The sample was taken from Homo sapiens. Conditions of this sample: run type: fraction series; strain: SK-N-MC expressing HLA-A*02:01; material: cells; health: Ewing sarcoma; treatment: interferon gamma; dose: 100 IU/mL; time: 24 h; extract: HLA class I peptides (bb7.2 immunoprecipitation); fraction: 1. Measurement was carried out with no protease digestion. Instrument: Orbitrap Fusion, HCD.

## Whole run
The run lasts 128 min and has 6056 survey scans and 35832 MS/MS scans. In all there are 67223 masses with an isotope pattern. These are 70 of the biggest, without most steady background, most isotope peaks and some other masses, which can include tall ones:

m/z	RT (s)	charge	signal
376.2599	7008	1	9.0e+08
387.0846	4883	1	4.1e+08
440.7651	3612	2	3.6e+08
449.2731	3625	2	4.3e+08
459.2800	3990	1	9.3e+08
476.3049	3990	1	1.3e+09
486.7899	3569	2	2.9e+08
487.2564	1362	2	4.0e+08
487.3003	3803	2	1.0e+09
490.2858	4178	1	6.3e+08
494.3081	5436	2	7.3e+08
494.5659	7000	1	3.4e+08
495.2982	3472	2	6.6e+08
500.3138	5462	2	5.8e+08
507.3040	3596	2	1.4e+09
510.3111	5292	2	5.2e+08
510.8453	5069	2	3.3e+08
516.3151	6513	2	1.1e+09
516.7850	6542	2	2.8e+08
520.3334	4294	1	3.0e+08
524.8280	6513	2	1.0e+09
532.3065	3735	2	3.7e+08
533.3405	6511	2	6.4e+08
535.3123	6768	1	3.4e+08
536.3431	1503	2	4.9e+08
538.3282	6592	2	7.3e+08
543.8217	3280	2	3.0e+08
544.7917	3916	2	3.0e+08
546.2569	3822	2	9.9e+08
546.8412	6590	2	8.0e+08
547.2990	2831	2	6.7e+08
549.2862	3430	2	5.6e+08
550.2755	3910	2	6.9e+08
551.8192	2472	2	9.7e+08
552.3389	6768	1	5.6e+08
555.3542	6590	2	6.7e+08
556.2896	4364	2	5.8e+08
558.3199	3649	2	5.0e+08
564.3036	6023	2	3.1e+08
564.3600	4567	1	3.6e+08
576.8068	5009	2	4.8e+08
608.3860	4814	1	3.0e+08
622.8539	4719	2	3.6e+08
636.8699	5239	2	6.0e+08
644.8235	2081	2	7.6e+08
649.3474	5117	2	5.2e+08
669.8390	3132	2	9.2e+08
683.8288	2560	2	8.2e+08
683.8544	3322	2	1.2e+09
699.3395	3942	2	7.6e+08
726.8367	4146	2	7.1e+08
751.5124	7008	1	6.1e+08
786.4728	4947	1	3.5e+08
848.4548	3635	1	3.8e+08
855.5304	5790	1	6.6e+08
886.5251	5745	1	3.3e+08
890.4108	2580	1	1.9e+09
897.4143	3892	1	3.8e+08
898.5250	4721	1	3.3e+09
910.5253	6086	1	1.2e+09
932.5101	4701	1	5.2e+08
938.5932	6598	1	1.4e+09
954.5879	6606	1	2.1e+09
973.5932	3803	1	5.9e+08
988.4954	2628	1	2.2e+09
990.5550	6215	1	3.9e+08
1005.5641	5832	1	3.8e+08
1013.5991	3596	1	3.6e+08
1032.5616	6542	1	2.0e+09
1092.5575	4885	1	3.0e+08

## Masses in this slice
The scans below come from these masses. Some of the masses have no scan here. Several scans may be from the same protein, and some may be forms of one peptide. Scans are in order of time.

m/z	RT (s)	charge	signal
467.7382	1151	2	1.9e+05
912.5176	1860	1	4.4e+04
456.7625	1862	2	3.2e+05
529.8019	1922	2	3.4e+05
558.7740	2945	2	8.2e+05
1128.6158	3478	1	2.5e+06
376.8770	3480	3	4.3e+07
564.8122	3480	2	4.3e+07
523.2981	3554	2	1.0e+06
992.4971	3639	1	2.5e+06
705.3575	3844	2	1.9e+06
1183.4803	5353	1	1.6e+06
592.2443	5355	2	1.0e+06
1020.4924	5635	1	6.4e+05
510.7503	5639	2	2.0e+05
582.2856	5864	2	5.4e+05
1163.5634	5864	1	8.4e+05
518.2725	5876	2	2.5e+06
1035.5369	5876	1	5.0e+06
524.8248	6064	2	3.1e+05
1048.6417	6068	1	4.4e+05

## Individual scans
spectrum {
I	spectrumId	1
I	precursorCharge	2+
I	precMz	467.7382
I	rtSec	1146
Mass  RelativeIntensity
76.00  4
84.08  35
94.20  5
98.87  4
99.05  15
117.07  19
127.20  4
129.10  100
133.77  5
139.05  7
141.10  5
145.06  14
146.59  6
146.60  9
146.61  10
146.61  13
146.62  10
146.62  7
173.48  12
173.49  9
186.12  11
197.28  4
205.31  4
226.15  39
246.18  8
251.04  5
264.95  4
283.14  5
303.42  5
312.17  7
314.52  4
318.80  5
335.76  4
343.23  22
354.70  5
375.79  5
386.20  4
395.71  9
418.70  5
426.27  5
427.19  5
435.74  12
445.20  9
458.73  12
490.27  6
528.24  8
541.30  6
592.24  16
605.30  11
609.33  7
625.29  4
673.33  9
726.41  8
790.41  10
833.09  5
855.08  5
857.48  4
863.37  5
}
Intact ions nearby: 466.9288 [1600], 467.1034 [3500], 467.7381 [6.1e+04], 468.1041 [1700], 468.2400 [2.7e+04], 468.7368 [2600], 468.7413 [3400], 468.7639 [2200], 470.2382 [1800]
Rank 1: GSGKDM[+15.9949]PKV
P(correct): 99%
From: Lysine-specific demethylase 5C (KDM5C, P41229)
Fragment matches:
y2	246.18
y3	343.23
y4	490.27
y5	605.30
y7	790.41
y7++	395.71
b2	145.06
b5	445.20
b6	592.24
y4-CH4SO	426.27
y5-CH4SO	541.30
y7-CH4SO	726.41
b4-H2O	312.17
b5-H2O	427.19
b6-CH4SO	528.24
b7-CH4SO	625.29
a2	117.07
p-CH4SO++	435.74
p-H2O++	458.73
imm K-NH3	84.08

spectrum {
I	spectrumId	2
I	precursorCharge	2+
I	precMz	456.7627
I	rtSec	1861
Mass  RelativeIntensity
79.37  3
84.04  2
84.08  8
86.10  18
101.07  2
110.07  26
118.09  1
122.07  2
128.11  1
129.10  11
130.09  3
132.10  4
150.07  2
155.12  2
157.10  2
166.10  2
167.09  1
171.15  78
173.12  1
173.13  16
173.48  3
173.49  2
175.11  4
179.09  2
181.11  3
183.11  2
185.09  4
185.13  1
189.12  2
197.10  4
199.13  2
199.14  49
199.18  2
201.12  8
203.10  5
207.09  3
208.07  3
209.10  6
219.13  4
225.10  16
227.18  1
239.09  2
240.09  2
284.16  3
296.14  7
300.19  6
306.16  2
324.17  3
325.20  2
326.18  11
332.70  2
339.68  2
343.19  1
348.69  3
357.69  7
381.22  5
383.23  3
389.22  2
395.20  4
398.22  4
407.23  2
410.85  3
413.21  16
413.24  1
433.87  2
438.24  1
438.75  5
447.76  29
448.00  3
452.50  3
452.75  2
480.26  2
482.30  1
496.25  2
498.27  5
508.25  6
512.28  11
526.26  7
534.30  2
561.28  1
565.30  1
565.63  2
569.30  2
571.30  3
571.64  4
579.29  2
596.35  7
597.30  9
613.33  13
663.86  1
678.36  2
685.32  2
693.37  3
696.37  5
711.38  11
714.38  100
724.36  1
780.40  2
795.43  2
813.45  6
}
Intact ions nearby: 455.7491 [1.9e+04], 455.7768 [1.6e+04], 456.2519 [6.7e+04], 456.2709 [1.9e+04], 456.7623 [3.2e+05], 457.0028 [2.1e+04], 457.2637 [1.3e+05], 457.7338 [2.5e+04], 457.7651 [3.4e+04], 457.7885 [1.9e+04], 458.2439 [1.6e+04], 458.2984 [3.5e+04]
Rank 1: VVTTVSHAV
P(correct): 99%
From: Sec1 family domain-containing protein 2 (SCFD2, Q8WU76)
Fragment matches:
y1	118.09
y2	189.12
y3	326.18
y4	413.21
y5	512.28
y6	613.33
y7	714.38
y7++	357.69
y8	813.45
y8++	407.23
b2	199.14
b3	300.19
b8	795.43
b8++	398.22
y4-H2O	395.20
y7-H2O	696.37
y7-H2O++	348.69
b4-H2O	383.23
b5-H2O	482.30
b8-H2O++	389.22
a2	171.15
p-H2O++	447.76
int(VT-CO)	173.13
int(TT-CO)	175.11
int(HA-CO)	181.11
int(VT-H2O)	183.11
int(TT-H2O)	185.09
int(SH-CO)	197.10
int(VT)	201.12
int(TT)	203.10
int(SH-H2O)	207.09
int(HA)	209.10
int(SH)	225.10
int(SHA)	296.14
int(VSH-H2O)	306.16
int(VSH)	324.17
imm H	110.07

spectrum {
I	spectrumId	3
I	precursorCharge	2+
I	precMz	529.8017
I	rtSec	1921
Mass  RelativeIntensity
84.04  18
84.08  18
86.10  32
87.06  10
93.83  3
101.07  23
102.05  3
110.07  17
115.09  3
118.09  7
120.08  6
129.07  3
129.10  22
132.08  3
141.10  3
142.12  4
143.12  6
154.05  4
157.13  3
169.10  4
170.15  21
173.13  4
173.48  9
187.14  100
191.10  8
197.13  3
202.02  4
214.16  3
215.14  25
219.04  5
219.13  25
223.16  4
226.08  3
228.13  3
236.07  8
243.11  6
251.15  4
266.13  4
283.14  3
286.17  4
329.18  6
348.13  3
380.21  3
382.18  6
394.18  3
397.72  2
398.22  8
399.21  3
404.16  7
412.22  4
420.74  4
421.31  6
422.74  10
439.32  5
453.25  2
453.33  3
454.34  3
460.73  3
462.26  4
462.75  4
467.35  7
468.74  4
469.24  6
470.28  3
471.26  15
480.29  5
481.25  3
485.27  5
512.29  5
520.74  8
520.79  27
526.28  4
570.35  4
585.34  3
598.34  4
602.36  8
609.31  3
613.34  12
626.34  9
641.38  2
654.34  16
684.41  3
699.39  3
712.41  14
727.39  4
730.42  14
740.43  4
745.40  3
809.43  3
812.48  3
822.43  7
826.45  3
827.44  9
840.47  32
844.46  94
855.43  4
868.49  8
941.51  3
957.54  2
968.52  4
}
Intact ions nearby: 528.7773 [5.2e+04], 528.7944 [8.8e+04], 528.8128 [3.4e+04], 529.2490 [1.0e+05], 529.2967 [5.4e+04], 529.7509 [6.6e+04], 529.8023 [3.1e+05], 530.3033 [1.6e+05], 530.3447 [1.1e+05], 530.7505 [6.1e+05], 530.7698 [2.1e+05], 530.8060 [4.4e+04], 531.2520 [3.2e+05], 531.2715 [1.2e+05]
Rank 1: TLNQRVQTV
P(correct): 99%
From: BTB/POZ domain-containing protein KCTD21 (KCTD21, Q4G0X4)
Fragment matches:
y1	118.09
y2	219.13
y5	602.36
y6	730.42
y7	844.46
y7++	422.74
y8	957.54
b2	215.14
b3	329.18
b5	613.34
b6	712.41
b7	840.47
b7++	420.74
b8	941.51
b8++	471.26
y5-NH3	585.34
y7-H2O	826.45
y7-NH3	827.44
y8-H2O++	470.28
b2-H2O	197.13
b7-NH3++	412.22
b8-H2O++	462.26
b8-NH3++	462.75
a2	187.14
a6	684.41
a7	812.48
p-H2O++	520.79
int(LN)	228.13
int(NQ)	243.11
int(NQR)	399.21
int(LNQR)	512.29
imm Q-NH3	84.04
imm L/I	86.10
imm N	87.06
imm Q	101.07

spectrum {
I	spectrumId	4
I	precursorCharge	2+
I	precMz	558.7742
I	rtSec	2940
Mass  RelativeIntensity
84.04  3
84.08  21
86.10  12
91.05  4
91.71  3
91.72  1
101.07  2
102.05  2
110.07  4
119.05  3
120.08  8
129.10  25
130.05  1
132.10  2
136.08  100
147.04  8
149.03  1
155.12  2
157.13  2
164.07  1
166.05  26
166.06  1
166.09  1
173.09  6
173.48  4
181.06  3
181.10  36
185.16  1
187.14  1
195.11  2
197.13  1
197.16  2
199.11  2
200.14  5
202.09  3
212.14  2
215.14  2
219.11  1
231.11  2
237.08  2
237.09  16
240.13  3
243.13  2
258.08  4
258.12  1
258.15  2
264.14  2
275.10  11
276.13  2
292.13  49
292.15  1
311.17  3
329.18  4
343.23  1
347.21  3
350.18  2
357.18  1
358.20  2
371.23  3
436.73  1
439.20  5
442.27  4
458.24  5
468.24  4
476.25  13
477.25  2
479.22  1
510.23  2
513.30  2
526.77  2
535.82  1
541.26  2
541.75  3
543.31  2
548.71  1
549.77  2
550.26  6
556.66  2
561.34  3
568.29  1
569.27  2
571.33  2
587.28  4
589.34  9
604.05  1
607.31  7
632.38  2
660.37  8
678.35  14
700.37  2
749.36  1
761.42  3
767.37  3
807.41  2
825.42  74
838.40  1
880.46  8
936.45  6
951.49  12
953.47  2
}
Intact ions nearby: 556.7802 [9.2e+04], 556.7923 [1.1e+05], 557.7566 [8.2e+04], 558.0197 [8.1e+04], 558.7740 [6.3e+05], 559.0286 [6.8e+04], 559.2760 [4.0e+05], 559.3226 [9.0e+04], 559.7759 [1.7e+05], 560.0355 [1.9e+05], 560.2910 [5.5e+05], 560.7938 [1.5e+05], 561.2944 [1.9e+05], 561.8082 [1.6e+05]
Rank 1: YQFAKEIAM[+15.9949]
P(correct): 99%
From: Zinc finger FYVE domain-containing protein 16 (ZFYVE16, Q7Z3T8)
Fragment matches:
y1	166.05
y2	237.09
y3	350.18
y4	479.22
y5	607.31
y6	678.35
y7	825.42
y8	953.47
y8++	477.25
b2	292.13
b3	439.20
b4	510.23
b6	767.37
b7	880.46
b8	951.49
b8++	476.25
y2-CH4SO	173.09
y5-CH4SO	543.31
y7-CH4SO	761.42
y7-H2O	807.41
y8-NH3	936.45
y8-H2O++	468.24
b2-NH3	275.10
b6-H2O	749.36
a2	264.14
p-CH4SO++	526.77
p-H2O++	549.77
p-NH3++	550.26
int(AK)	200.14
int(EI-CO)	215.14
int(FA)	219.11
int(KE-H2O)	240.13
int(EI)	243.13
int(KE)	258.15
int(QF)	276.13
int(AKE-H2O)	311.17
int(AKE)	329.18
int(FAK)	347.21
int(KEI)	371.23
int(AKEI)	442.27
imm E-H2O	84.04
imm K-NH3	84.08
imm L/I	86.10
imm Q	101.07
imm E	102.05
imm F	120.08
imm Y	136.08

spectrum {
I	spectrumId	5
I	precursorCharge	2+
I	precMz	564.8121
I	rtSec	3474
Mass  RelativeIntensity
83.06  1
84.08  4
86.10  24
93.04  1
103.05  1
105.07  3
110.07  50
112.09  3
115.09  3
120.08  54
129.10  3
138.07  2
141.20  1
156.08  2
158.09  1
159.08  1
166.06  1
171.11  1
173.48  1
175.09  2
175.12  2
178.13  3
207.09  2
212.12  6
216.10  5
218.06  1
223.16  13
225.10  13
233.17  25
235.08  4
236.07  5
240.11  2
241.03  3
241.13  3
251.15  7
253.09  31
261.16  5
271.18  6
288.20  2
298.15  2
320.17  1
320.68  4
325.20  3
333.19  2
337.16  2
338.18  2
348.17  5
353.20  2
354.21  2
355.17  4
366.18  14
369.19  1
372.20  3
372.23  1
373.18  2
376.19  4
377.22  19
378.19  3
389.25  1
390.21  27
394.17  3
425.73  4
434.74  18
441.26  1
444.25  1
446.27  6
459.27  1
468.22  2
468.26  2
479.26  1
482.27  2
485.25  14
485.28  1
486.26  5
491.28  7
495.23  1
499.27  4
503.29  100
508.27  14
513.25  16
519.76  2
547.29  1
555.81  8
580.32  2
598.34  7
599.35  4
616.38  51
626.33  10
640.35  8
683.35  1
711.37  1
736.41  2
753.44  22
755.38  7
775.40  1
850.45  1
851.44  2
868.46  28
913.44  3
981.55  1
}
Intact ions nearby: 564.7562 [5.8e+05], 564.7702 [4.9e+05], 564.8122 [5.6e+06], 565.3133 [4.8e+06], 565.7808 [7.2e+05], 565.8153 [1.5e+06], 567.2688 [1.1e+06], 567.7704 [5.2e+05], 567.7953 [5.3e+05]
Rank 1: FLDHIGGTRL
P(correct): 99%
From: Protein yippee-like 5 (YPEL5, P62699)
Fragment matches:
y2	288.20
y3	389.25
y4	446.27
y5	503.29
y6	616.38
y7	753.44
y7++	377.22
y8	868.46
y8++	434.74
y9	981.55
y9++	491.28
b2	261.16
b3	376.19
b4	513.25
b5	626.33
b6	683.35
b9++	499.27
y2-NH3	271.18
y3-NH3	372.23
y5-H2O	485.28
y5-NH3	486.26
y6-NH3	599.35
y7-NH3	736.41
y8-H2O	850.45
y8-NH3	851.44
y8-H2O++	425.73
y9-H2O++	482.27
b4-H2O	495.23
a2	233.17
a4	485.25
a5	598.34
p-H2O++	555.81
int(GT)	159.08
int(IG)	171.11
int(GGT)	216.10
int(HI-CO)	223.16
int(DH-CO)	225.10
int(HI)	251.15
int(DH)	253.09
int(LDH)	366.18
int(GGTR)	372.20
int(LDHI)	479.26
imm L/I	86.10
imm H	110.07
imm R-NH3	112.09
imm F	120.08

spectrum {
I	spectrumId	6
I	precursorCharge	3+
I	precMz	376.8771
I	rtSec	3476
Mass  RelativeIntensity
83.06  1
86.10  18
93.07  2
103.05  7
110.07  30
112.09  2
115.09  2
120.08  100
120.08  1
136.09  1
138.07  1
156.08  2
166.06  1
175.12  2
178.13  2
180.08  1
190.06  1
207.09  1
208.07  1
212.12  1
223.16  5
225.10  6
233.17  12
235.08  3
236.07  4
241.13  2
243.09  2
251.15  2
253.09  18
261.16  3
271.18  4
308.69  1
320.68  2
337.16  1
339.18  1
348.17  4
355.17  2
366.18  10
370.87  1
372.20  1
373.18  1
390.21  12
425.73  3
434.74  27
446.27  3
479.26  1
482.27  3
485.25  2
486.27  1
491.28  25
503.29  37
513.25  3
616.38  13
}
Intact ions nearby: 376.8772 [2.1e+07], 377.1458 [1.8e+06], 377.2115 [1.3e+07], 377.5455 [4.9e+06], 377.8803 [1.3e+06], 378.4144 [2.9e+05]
The same neutral mass as scan 5, in a different charge state and at about the same time. Recurring here: that scan's b2, b4, y4, y5, y6, y8++ and y9++.
Rank 1: FLDHIGGTRL
P(correct): 99%
From: Protein yippee-like 5 (YPEL5, P62699)
Fragment matches:
y4	446.27
y5	503.29
y6	616.38
y6++	308.69
y8++	434.74
y9++	491.28
b2	261.16
b4	513.25
y2-NH3	271.18
y5-NH3	486.27
y8-H2O++	425.73
y9-H2O++	482.27
a2	233.17
a4	485.25
p-H2O+++	370.87
int(HI-CO)	223.16
int(DH-CO)	225.10
int(HI)	251.15
int(DH)	253.09
int(LDH)	366.18
int(GGTR)	372.20
int(LDHI)	479.26
imm L/I	86.10
imm H	110.07
imm R-NH3	112.09
imm F	120.08

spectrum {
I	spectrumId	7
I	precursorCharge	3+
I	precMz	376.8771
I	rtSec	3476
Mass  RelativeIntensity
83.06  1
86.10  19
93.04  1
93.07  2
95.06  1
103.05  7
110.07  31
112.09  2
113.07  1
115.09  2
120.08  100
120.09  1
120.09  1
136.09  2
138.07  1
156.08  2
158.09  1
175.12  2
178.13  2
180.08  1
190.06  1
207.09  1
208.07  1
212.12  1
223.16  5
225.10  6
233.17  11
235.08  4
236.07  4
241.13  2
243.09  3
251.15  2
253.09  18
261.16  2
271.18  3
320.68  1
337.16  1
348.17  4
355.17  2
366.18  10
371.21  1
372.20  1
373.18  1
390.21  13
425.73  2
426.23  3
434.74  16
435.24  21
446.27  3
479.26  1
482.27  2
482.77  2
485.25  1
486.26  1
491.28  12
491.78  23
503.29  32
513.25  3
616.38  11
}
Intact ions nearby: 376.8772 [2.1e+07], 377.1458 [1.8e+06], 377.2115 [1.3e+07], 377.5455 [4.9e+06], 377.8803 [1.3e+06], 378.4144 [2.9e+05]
Same precursor as scan 6 and at about the same time. Recurring here: scan 6's b2, b4, y4, y5, y6, y8++ and y9++.
Rank 1: FLDHIGGTRL
P(correct): 99%
From: Protein yippee-like 5 (YPEL5, P62699)
Fragment matches:
y4	446.27
y5	503.29
y6	616.38
y8++	434.74
y9++	491.28
b2	261.16
b4	513.25
y2-NH3	271.18
y5-NH3	486.26
y8-H2O++	425.73
y9-H2O++	482.27
a2	233.17
a4	485.25
int(HI-CO)	223.16
int(DH-CO)	225.10
int(HI)	251.15
int(DH)	253.09
int(LDH)	366.18
int(GGTR)	372.20
int(LDHI)	479.26
imm L/I	86.10
imm H	110.07
imm R-NH3	112.09
imm F	120.08

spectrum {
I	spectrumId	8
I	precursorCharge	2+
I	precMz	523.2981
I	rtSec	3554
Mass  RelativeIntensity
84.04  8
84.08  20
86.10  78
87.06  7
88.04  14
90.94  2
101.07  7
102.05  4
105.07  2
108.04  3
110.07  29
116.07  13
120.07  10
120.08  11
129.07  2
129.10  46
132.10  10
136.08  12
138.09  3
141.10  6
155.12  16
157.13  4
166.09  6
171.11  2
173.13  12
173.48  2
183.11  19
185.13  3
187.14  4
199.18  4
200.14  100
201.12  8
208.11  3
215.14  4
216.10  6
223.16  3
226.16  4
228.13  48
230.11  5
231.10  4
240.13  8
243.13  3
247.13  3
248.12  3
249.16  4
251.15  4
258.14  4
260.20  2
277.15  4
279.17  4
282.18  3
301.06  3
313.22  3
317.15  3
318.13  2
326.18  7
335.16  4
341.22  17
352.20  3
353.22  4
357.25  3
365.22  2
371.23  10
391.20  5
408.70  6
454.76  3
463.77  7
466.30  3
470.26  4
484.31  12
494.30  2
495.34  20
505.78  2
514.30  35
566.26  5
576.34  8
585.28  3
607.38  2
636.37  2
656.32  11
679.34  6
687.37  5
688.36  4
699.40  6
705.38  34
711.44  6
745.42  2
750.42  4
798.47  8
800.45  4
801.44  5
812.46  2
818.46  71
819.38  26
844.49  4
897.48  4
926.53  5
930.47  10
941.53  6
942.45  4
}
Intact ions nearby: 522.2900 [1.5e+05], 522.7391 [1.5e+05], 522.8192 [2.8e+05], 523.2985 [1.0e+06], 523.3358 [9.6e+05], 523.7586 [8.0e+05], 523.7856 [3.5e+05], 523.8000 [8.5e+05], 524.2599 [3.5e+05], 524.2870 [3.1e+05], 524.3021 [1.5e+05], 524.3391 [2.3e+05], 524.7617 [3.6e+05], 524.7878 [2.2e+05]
Rank 1: NLLEKISQT
P(correct): 99%
From: COP9 signalosome complex subunit 4 (COPS4, Q9BT78)
Fragment matches:
y1	120.07
y2	248.12
y3	335.16
y5	576.34
y6	705.38
y7	818.46
b2	228.13
b3	341.22
b4	470.26
b6	711.44
b7	798.47
b8	926.53
b8++	463.77
y1-H2O	102.05
y2-H2O	230.11
y2-NH3	231.10
y3-H2O	317.15
y3-NH3	318.13
y6-H2O	687.37
y6-NH3	688.36
y7-H2O	800.45
y7-NH3	801.44
b8-H2O++	454.76
a1	87.06
a2	200.14
a3	313.22
p-H2O++	514.30
int(IS-CO)	173.13
int(IS-H2O)	183.11
int(IS)	201.12
int(LE-CO)	215.14
int(SQ)	216.10
int(EK-H2O)	240.13
int(LE)	243.13
int(EK)	258.14
int(LEK-H2O)	353.22
int(LEK)	371.23
int(LLEK)	484.31
imm E-H2O	84.04
imm K-NH3	84.08
imm L/I	86.10
imm Q	101.07
Likely co-fragmented peptide: NLYAQMHGL (2+, m/z 523.76): y1 132.10, y3 326.18, b3 391.20, y5 585.28, y6 656.32, y7 819.38

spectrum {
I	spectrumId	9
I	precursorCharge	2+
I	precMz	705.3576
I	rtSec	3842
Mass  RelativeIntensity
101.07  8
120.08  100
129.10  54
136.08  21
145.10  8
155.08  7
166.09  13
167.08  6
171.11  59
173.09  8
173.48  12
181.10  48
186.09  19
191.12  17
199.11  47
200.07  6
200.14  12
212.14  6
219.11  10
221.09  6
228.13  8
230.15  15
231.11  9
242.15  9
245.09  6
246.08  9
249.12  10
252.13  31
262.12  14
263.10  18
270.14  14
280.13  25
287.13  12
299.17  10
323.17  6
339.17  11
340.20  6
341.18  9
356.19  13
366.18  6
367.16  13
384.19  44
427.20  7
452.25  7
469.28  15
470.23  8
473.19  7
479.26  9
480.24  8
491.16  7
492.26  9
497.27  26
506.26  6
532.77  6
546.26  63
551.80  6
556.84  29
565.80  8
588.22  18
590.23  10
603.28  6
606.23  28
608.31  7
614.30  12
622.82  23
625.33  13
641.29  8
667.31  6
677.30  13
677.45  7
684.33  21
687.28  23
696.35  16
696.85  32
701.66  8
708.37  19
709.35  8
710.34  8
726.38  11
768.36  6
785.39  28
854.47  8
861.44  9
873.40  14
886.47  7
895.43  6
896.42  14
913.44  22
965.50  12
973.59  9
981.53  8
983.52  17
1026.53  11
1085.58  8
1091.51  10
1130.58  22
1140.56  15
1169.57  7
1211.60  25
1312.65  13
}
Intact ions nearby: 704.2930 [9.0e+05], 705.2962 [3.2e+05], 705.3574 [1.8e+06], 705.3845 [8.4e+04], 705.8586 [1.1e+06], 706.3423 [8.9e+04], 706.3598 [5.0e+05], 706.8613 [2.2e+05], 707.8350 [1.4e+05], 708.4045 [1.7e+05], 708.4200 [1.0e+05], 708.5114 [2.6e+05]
Rank 1: PTANLQTKEFNF
P(correct): 99%
From: Importin subunit alpha-4 (KPNA3, O00505)
Fragment matches:
y1	166.09
y2	280.13
y3	427.20
y5	684.33
y6	785.39
y7	913.44
y8	1026.53
y9	1140.56
y10	1211.60
y11	1312.65
b2	199.11
b3	270.14
b4	384.19
b5	497.27
b6	625.33
b7	726.38
b8	854.47
b9	983.52
b9++	492.26
b10	1130.58
b10++	565.80
b11++	622.82
y2-H2O	262.12
y2-NH3	263.10
y5-NH3	667.31
y6-NH3	768.36
y7-H2O	895.43
y7-NH3	896.42
b2-H2O	181.10
b3-H2O	252.13
b4-H2O	366.18
b4-NH3	367.16
b5-H2O	479.26
b5-NH3	480.24
b6-NH3	608.31
b7-H2O	708.37
b7-NH3	709.35
b9-H2O	965.50
b11-NH3++	614.30
a2	171.11
a3	242.15
a4	356.19
a5	469.28
p-H2O++	696.35
p-NH3++	696.85
int(TA-CO)	145.10
int(TA-H2O)	155.08
int(TA)	173.09
int(AN)	186.09
int(NL-CO)	200.14
int(TK-H2O)	212.14
int(NL)	228.13
int(TK)	230.15
int(TAN)	287.13
int(ANL)	299.17
int(TKEF)	506.26
imm Q	101.07
imm F	120.08

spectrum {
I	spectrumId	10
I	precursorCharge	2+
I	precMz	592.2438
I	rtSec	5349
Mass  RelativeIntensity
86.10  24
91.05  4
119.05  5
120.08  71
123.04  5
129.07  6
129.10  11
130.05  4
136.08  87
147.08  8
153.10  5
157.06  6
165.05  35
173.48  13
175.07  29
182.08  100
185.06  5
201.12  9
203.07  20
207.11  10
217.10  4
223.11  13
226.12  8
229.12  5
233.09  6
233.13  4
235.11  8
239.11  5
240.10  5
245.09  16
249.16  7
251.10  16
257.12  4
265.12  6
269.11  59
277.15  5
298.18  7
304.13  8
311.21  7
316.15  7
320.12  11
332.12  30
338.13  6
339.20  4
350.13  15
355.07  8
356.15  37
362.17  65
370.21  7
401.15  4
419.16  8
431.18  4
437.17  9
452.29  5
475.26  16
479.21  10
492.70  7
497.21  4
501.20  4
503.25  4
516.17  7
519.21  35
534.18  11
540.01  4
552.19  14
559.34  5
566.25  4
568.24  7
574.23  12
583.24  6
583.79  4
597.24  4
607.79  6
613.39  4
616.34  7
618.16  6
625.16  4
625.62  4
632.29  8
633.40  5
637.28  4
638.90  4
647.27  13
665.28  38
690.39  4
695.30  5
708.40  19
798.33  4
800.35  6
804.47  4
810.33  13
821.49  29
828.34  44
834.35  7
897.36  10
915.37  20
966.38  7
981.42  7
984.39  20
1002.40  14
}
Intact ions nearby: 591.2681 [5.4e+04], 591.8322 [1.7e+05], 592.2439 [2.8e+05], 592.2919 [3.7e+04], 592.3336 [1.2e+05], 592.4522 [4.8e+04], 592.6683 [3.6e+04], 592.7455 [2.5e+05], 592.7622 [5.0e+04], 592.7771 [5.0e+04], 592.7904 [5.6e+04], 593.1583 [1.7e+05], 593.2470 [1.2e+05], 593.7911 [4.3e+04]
Rank 1: DSFSDLYSSY
P(correct): 99%
From: Nucleoporin NDC1 (NDC1, Q9BTX1)
Fragment matches:
y1	182.08
y2	269.11
y3	356.15
y4	519.21
y5	632.29
y7	834.35
y8	981.42
b2	203.07
b3	350.13
b4	437.17
b5	552.19
b6	665.28
b7	828.34
b8	915.37
b9	1002.40
y2-H2O	251.10
y3-H2O	338.13
y4-H2O	501.20
b2-H2O	185.06
b3-H2O	332.12
b4-H2O	419.16
b5-H2O	534.18
b6-H2O	647.27
b7-H2O	810.33
b8-H2O	897.36
b9-H2O	984.39
a2	175.07
a6	637.28
a7	800.35
p-H2O++	583.24
int(DL-CO)	201.12
int(SF-CO)	207.11
int(SF-H2O)	217.10
int(DL)	229.12
int(SF)	235.11
int(LY-CO)	249.16
int(LY)	277.15
int(SDL)	316.15
int(SDLY)	479.21
imm L/I	86.10
imm F	120.08
imm Y	136.08
Likely co-fragmented peptide: QQLPAGILPM[+15.9949]V (2+, m/z 591.83): b2 257.12, y2 265.12, y3 362.17, b3 370.21, y4 475.26, b7 708.40, b8 821.49

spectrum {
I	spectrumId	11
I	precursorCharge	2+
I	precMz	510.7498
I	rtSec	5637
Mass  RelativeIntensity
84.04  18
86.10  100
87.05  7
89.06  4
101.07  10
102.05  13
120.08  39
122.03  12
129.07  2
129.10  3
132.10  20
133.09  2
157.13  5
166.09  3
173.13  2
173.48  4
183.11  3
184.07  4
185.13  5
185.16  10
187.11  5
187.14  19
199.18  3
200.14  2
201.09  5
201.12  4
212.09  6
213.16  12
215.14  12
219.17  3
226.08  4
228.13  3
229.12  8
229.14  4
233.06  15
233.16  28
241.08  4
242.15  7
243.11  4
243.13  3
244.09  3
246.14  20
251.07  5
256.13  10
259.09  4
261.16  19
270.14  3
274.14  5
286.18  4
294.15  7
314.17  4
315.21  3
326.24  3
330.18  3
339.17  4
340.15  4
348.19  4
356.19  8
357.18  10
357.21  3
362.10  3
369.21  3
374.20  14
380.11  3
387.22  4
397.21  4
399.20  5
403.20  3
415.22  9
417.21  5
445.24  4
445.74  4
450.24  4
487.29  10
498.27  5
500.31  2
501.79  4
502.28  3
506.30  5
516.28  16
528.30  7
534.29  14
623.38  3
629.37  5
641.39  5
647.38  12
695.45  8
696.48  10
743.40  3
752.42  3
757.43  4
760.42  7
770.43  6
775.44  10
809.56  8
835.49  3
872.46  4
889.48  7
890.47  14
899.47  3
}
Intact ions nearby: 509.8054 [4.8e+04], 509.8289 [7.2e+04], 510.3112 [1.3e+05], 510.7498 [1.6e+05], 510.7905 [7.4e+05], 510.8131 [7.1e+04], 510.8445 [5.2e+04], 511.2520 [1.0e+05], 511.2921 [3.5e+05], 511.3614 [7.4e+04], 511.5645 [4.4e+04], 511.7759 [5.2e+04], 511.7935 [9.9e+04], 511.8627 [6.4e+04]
Rank 1: TIAEIIEEC
P(correct): 99%
From: Importin subunit alpha-4 (KPNA3, O00505)
Fragment matches:
y1	122.03
y2	251.07
y3	380.11
b2	215.14
b3	286.18
b4	415.22
b5	528.30
b6	641.39
b7	770.43
b8	899.47
y2-H2O	233.06
y3-H2O	362.10
b4-H2O	397.21
b6-H2O	623.38
b7-H2O	752.42
a2	187.14
a4	387.22
a5	500.31
int(IAE)	314.17
imm E-H2O	84.04
imm L/I	86.10
imm E	102.05
Likely co-fragmented peptide: FLSSVIQNL (2+, m/z 510.79): y1 132.10, y2 246.14, b2 261.16, b3 348.19, y3 374.20, y4 487.29, b5 534.29, b6 647.38, y7 760.42, b7 775.44, b8 889.48

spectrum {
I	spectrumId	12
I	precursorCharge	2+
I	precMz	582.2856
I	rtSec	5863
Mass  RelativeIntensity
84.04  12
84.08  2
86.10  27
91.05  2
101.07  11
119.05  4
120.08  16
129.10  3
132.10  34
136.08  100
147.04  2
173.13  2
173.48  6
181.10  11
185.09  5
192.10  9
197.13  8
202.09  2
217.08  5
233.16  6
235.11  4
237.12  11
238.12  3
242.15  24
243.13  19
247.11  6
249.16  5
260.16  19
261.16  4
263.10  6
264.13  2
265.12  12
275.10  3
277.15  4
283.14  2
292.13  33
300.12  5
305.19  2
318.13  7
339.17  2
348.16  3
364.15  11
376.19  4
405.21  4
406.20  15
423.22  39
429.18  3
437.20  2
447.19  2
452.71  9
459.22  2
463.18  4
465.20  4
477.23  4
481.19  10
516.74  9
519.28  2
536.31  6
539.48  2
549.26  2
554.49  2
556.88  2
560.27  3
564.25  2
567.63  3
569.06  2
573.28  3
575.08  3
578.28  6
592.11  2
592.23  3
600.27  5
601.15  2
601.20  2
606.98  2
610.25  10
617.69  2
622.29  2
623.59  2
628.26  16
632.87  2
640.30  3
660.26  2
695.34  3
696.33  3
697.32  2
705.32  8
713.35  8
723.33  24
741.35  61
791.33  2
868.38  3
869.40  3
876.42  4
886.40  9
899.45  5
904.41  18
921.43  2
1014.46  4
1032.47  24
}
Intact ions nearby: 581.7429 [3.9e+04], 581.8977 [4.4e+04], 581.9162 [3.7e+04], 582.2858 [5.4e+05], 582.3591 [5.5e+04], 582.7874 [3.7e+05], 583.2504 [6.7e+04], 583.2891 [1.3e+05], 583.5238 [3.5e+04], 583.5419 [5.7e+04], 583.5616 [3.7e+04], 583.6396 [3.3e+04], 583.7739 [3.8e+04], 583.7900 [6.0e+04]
Rank 1: YTTDFIYQL
P(correct): 99%
From: ATP-dependent 6-phosphofructokinase, platelet type (PFKP, Q01813)
Fragment matches:
y1	132.10
y2	260.16
y3	423.22
y4	536.31
y7	899.45
b2	265.12
b4	481.19
b5	628.26
b6	741.35
b7	904.41
b8	1032.47
y2-H2O	242.15
y2-NH3	243.13
y3-H2O	405.21
y3-NH3	406.20
y4-NH3	519.28
b2-H2O	247.11
b3-H2O	348.16
b4-H2O	463.18
b5-H2O	610.25
b6-H2O	723.33
b7-H2O	886.40
b8-H2O	1014.46
a2	237.12
a5	600.27
a6	713.35
a7	876.42
p-H2O++	573.28
int(TD)	217.08
int(FI-CO)	233.16
int(DF-CO)	235.11
int(IY-CO)	249.16
int(FI)	261.16
int(DF)	263.10
int(YQ-CO)	264.13
int(IY)	277.15
int(YQ)	292.13
int(TTD-H2O)	300.12
int(TTD)	318.13
int(TDF)	364.15
int(DFI)	376.19
int(TTDF)	465.20
int(TDFI)	477.23
imm Q-NH3	84.04
imm L/I	86.10
imm Q	101.07
imm F	120.08
imm Y	136.08

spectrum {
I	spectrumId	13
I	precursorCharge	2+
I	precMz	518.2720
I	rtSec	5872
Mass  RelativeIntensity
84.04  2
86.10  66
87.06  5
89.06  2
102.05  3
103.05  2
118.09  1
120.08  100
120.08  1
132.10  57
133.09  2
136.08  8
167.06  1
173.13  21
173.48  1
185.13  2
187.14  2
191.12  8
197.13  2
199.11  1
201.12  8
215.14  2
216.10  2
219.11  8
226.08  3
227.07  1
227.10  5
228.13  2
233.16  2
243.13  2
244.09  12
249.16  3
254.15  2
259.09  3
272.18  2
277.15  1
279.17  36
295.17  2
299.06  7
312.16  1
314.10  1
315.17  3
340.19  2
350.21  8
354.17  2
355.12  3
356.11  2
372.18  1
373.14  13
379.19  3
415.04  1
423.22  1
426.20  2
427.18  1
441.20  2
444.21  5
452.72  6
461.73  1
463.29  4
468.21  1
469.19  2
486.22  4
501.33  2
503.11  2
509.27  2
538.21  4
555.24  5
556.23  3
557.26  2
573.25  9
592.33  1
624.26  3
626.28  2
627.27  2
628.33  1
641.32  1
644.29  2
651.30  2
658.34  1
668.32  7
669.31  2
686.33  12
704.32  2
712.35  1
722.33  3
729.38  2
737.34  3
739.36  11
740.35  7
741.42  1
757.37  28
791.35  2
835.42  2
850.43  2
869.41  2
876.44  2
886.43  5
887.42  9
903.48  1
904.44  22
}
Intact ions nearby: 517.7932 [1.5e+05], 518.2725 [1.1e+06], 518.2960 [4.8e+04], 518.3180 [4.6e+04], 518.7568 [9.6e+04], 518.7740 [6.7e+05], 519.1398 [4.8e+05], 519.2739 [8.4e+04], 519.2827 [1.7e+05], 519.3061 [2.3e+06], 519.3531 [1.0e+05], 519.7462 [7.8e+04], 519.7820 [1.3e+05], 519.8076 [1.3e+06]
Rank 1: SLNEEIAFL
P(correct): 99%
From: Desmin (DES, P17661)
Fragment matches:
y1	132.10
y2	279.17
y3	350.21
y4	463.29
y5	592.33
y7	835.42
b2	201.12
b3	315.17
b4	444.21
b5	573.25
b6	686.33
b7	757.37
b8	904.44
b4-H2O	426.20
b4-NH3	427.18
b5-H2O	555.24
b5-NH3	556.23
b6-H2O	668.32
b6-NH3	669.31
b7-H2O	739.36
b7-NH3	740.35
b8-H2O	886.43
b8-NH3	887.42
a2	173.13
a6	658.34
a7	729.38
a8	876.44
p-H2O++	509.27
int(IA)	185.13
int(AF-CO)	191.12
int(EI-CO)	215.14
int(NE-CO)	216.10
int(AF)	219.11
int(NE-H2O)	226.08
int(LN)	228.13
int(EI)	243.13
int(NE)	244.09
int(EE)	259.09
int(EEI-H2O)	354.17
int(NEE-H2O)	355.12
int(EEI)	372.18
int(NEE)	373.14
int(LNEE)	486.22
imm E-H2O	84.04
imm L/I	86.10
imm N	87.06
imm E	102.05
imm F	120.08

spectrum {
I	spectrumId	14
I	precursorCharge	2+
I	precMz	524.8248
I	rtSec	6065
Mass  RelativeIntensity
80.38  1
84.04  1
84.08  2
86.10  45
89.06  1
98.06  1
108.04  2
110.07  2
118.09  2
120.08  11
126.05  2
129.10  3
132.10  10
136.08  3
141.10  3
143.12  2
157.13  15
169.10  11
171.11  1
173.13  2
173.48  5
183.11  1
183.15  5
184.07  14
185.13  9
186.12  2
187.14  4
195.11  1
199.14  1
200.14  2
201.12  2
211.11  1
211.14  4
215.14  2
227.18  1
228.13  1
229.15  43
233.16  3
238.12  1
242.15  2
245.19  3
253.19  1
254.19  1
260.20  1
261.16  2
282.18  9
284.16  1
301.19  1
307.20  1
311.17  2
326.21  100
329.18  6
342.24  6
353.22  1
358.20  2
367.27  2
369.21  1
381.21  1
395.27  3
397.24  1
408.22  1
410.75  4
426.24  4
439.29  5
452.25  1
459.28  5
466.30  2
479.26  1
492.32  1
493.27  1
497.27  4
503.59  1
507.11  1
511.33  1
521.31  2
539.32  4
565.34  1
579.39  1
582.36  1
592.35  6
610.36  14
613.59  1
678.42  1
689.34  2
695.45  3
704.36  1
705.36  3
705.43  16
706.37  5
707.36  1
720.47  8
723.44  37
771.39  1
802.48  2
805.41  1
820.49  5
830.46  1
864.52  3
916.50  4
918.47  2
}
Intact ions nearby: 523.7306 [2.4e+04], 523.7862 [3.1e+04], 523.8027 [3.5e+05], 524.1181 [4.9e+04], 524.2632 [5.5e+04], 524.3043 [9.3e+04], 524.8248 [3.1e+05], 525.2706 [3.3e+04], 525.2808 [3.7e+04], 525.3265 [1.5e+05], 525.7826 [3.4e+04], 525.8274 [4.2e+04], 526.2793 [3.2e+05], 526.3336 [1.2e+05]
Rank 1: ALGSPALLPPL
P(correct): 99%
From: Uridine diphosphate glucose pyrophosphatase NUDT22 (NUDT22, Q9BRQ3)
Fragment matches:
y1	132.10
y2	229.15
y3	326.21
y4	439.29
y7	720.47
y9	864.52
b2	185.13
b3	242.15
b4	329.18
b5	426.24
b6	497.27
b7	610.36
b8	723.44
b9	820.49
y2-H2O	211.14
b4-H2O	311.17
b5-H2O	408.22
b6-H2O	479.26
b7-H2O	592.35
b8-H2O	705.43
b9-H2O	802.48
a2	157.13
a4	301.19
a7	582.36
a8	695.45
int(PA-CO)	141.10
int(LG-CO)	143.12
int(PA)	169.10
int(LG)	171.11
int(PP)	195.11
int(LL)	227.18
int(PAL)	282.18
int(SPAL)	369.21
int(PALL)	395.27
int(PALLP)	492.32
imm L/I	86.10

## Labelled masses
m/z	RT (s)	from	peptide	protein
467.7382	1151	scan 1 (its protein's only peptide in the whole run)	GSGKDM[+15.9949]PKV	KDM5C (rests on one peptide)
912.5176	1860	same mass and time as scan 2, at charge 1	VVTTVSHAV	SCFD2
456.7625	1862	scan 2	VVTTVSHAV	SCFD2
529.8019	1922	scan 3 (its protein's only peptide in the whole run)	TLNQRVQTV	KCTD21 (rests on one peptide)
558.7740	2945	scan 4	YQFAKEIAM[+15.9949]	ZFYVE16
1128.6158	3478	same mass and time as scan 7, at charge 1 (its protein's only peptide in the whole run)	FLDHIGGTRL	YPEL5 (rests on one peptide)
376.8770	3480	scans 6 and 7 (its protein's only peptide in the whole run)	FLDHIGGTRL	YPEL5 (rests on one peptide)
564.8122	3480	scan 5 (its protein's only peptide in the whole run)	FLDHIGGTRL	YPEL5 (rests on one peptide)
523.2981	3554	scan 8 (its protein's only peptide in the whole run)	NLLEKISQT	COPS4 (rests on one peptide)
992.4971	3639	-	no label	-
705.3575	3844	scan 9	PTANLQTKEFNF	KPNA3
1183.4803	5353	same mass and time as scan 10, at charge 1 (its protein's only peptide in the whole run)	DSFSDLYSSY	NDC1 (rests on one peptide)
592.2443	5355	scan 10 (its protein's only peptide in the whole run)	DSFSDLYSSY	NDC1 (rests on one peptide)
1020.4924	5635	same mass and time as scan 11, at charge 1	TIAEIIEEC	KPNA3
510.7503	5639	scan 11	TIAEIIEEC	KPNA3
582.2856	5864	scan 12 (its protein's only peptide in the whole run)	YTTDFIYQL	PFKP (rests on one peptide)
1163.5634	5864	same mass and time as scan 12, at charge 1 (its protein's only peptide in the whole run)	YTTDFIYQL	PFKP (rests on one peptide)
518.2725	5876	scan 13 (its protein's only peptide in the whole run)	SLNEEIAFL	DES (rests on one peptide)
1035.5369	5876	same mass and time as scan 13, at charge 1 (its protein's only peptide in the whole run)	SLNEEIAFL	DES (rests on one peptide)
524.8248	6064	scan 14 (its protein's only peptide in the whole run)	ALGSPALLPPL	NUDT22 (rests on one peptide)
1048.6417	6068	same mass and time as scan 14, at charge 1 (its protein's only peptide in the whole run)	ALGSPALLPPL	NUDT22 (rests on one peptide)

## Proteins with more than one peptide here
- Scans 9 and 11: 2 peptides of Importin subunit alpha-4 (KPNA3, O00505). These scans cover residues 448-456 and 510-521 of its 521 residues.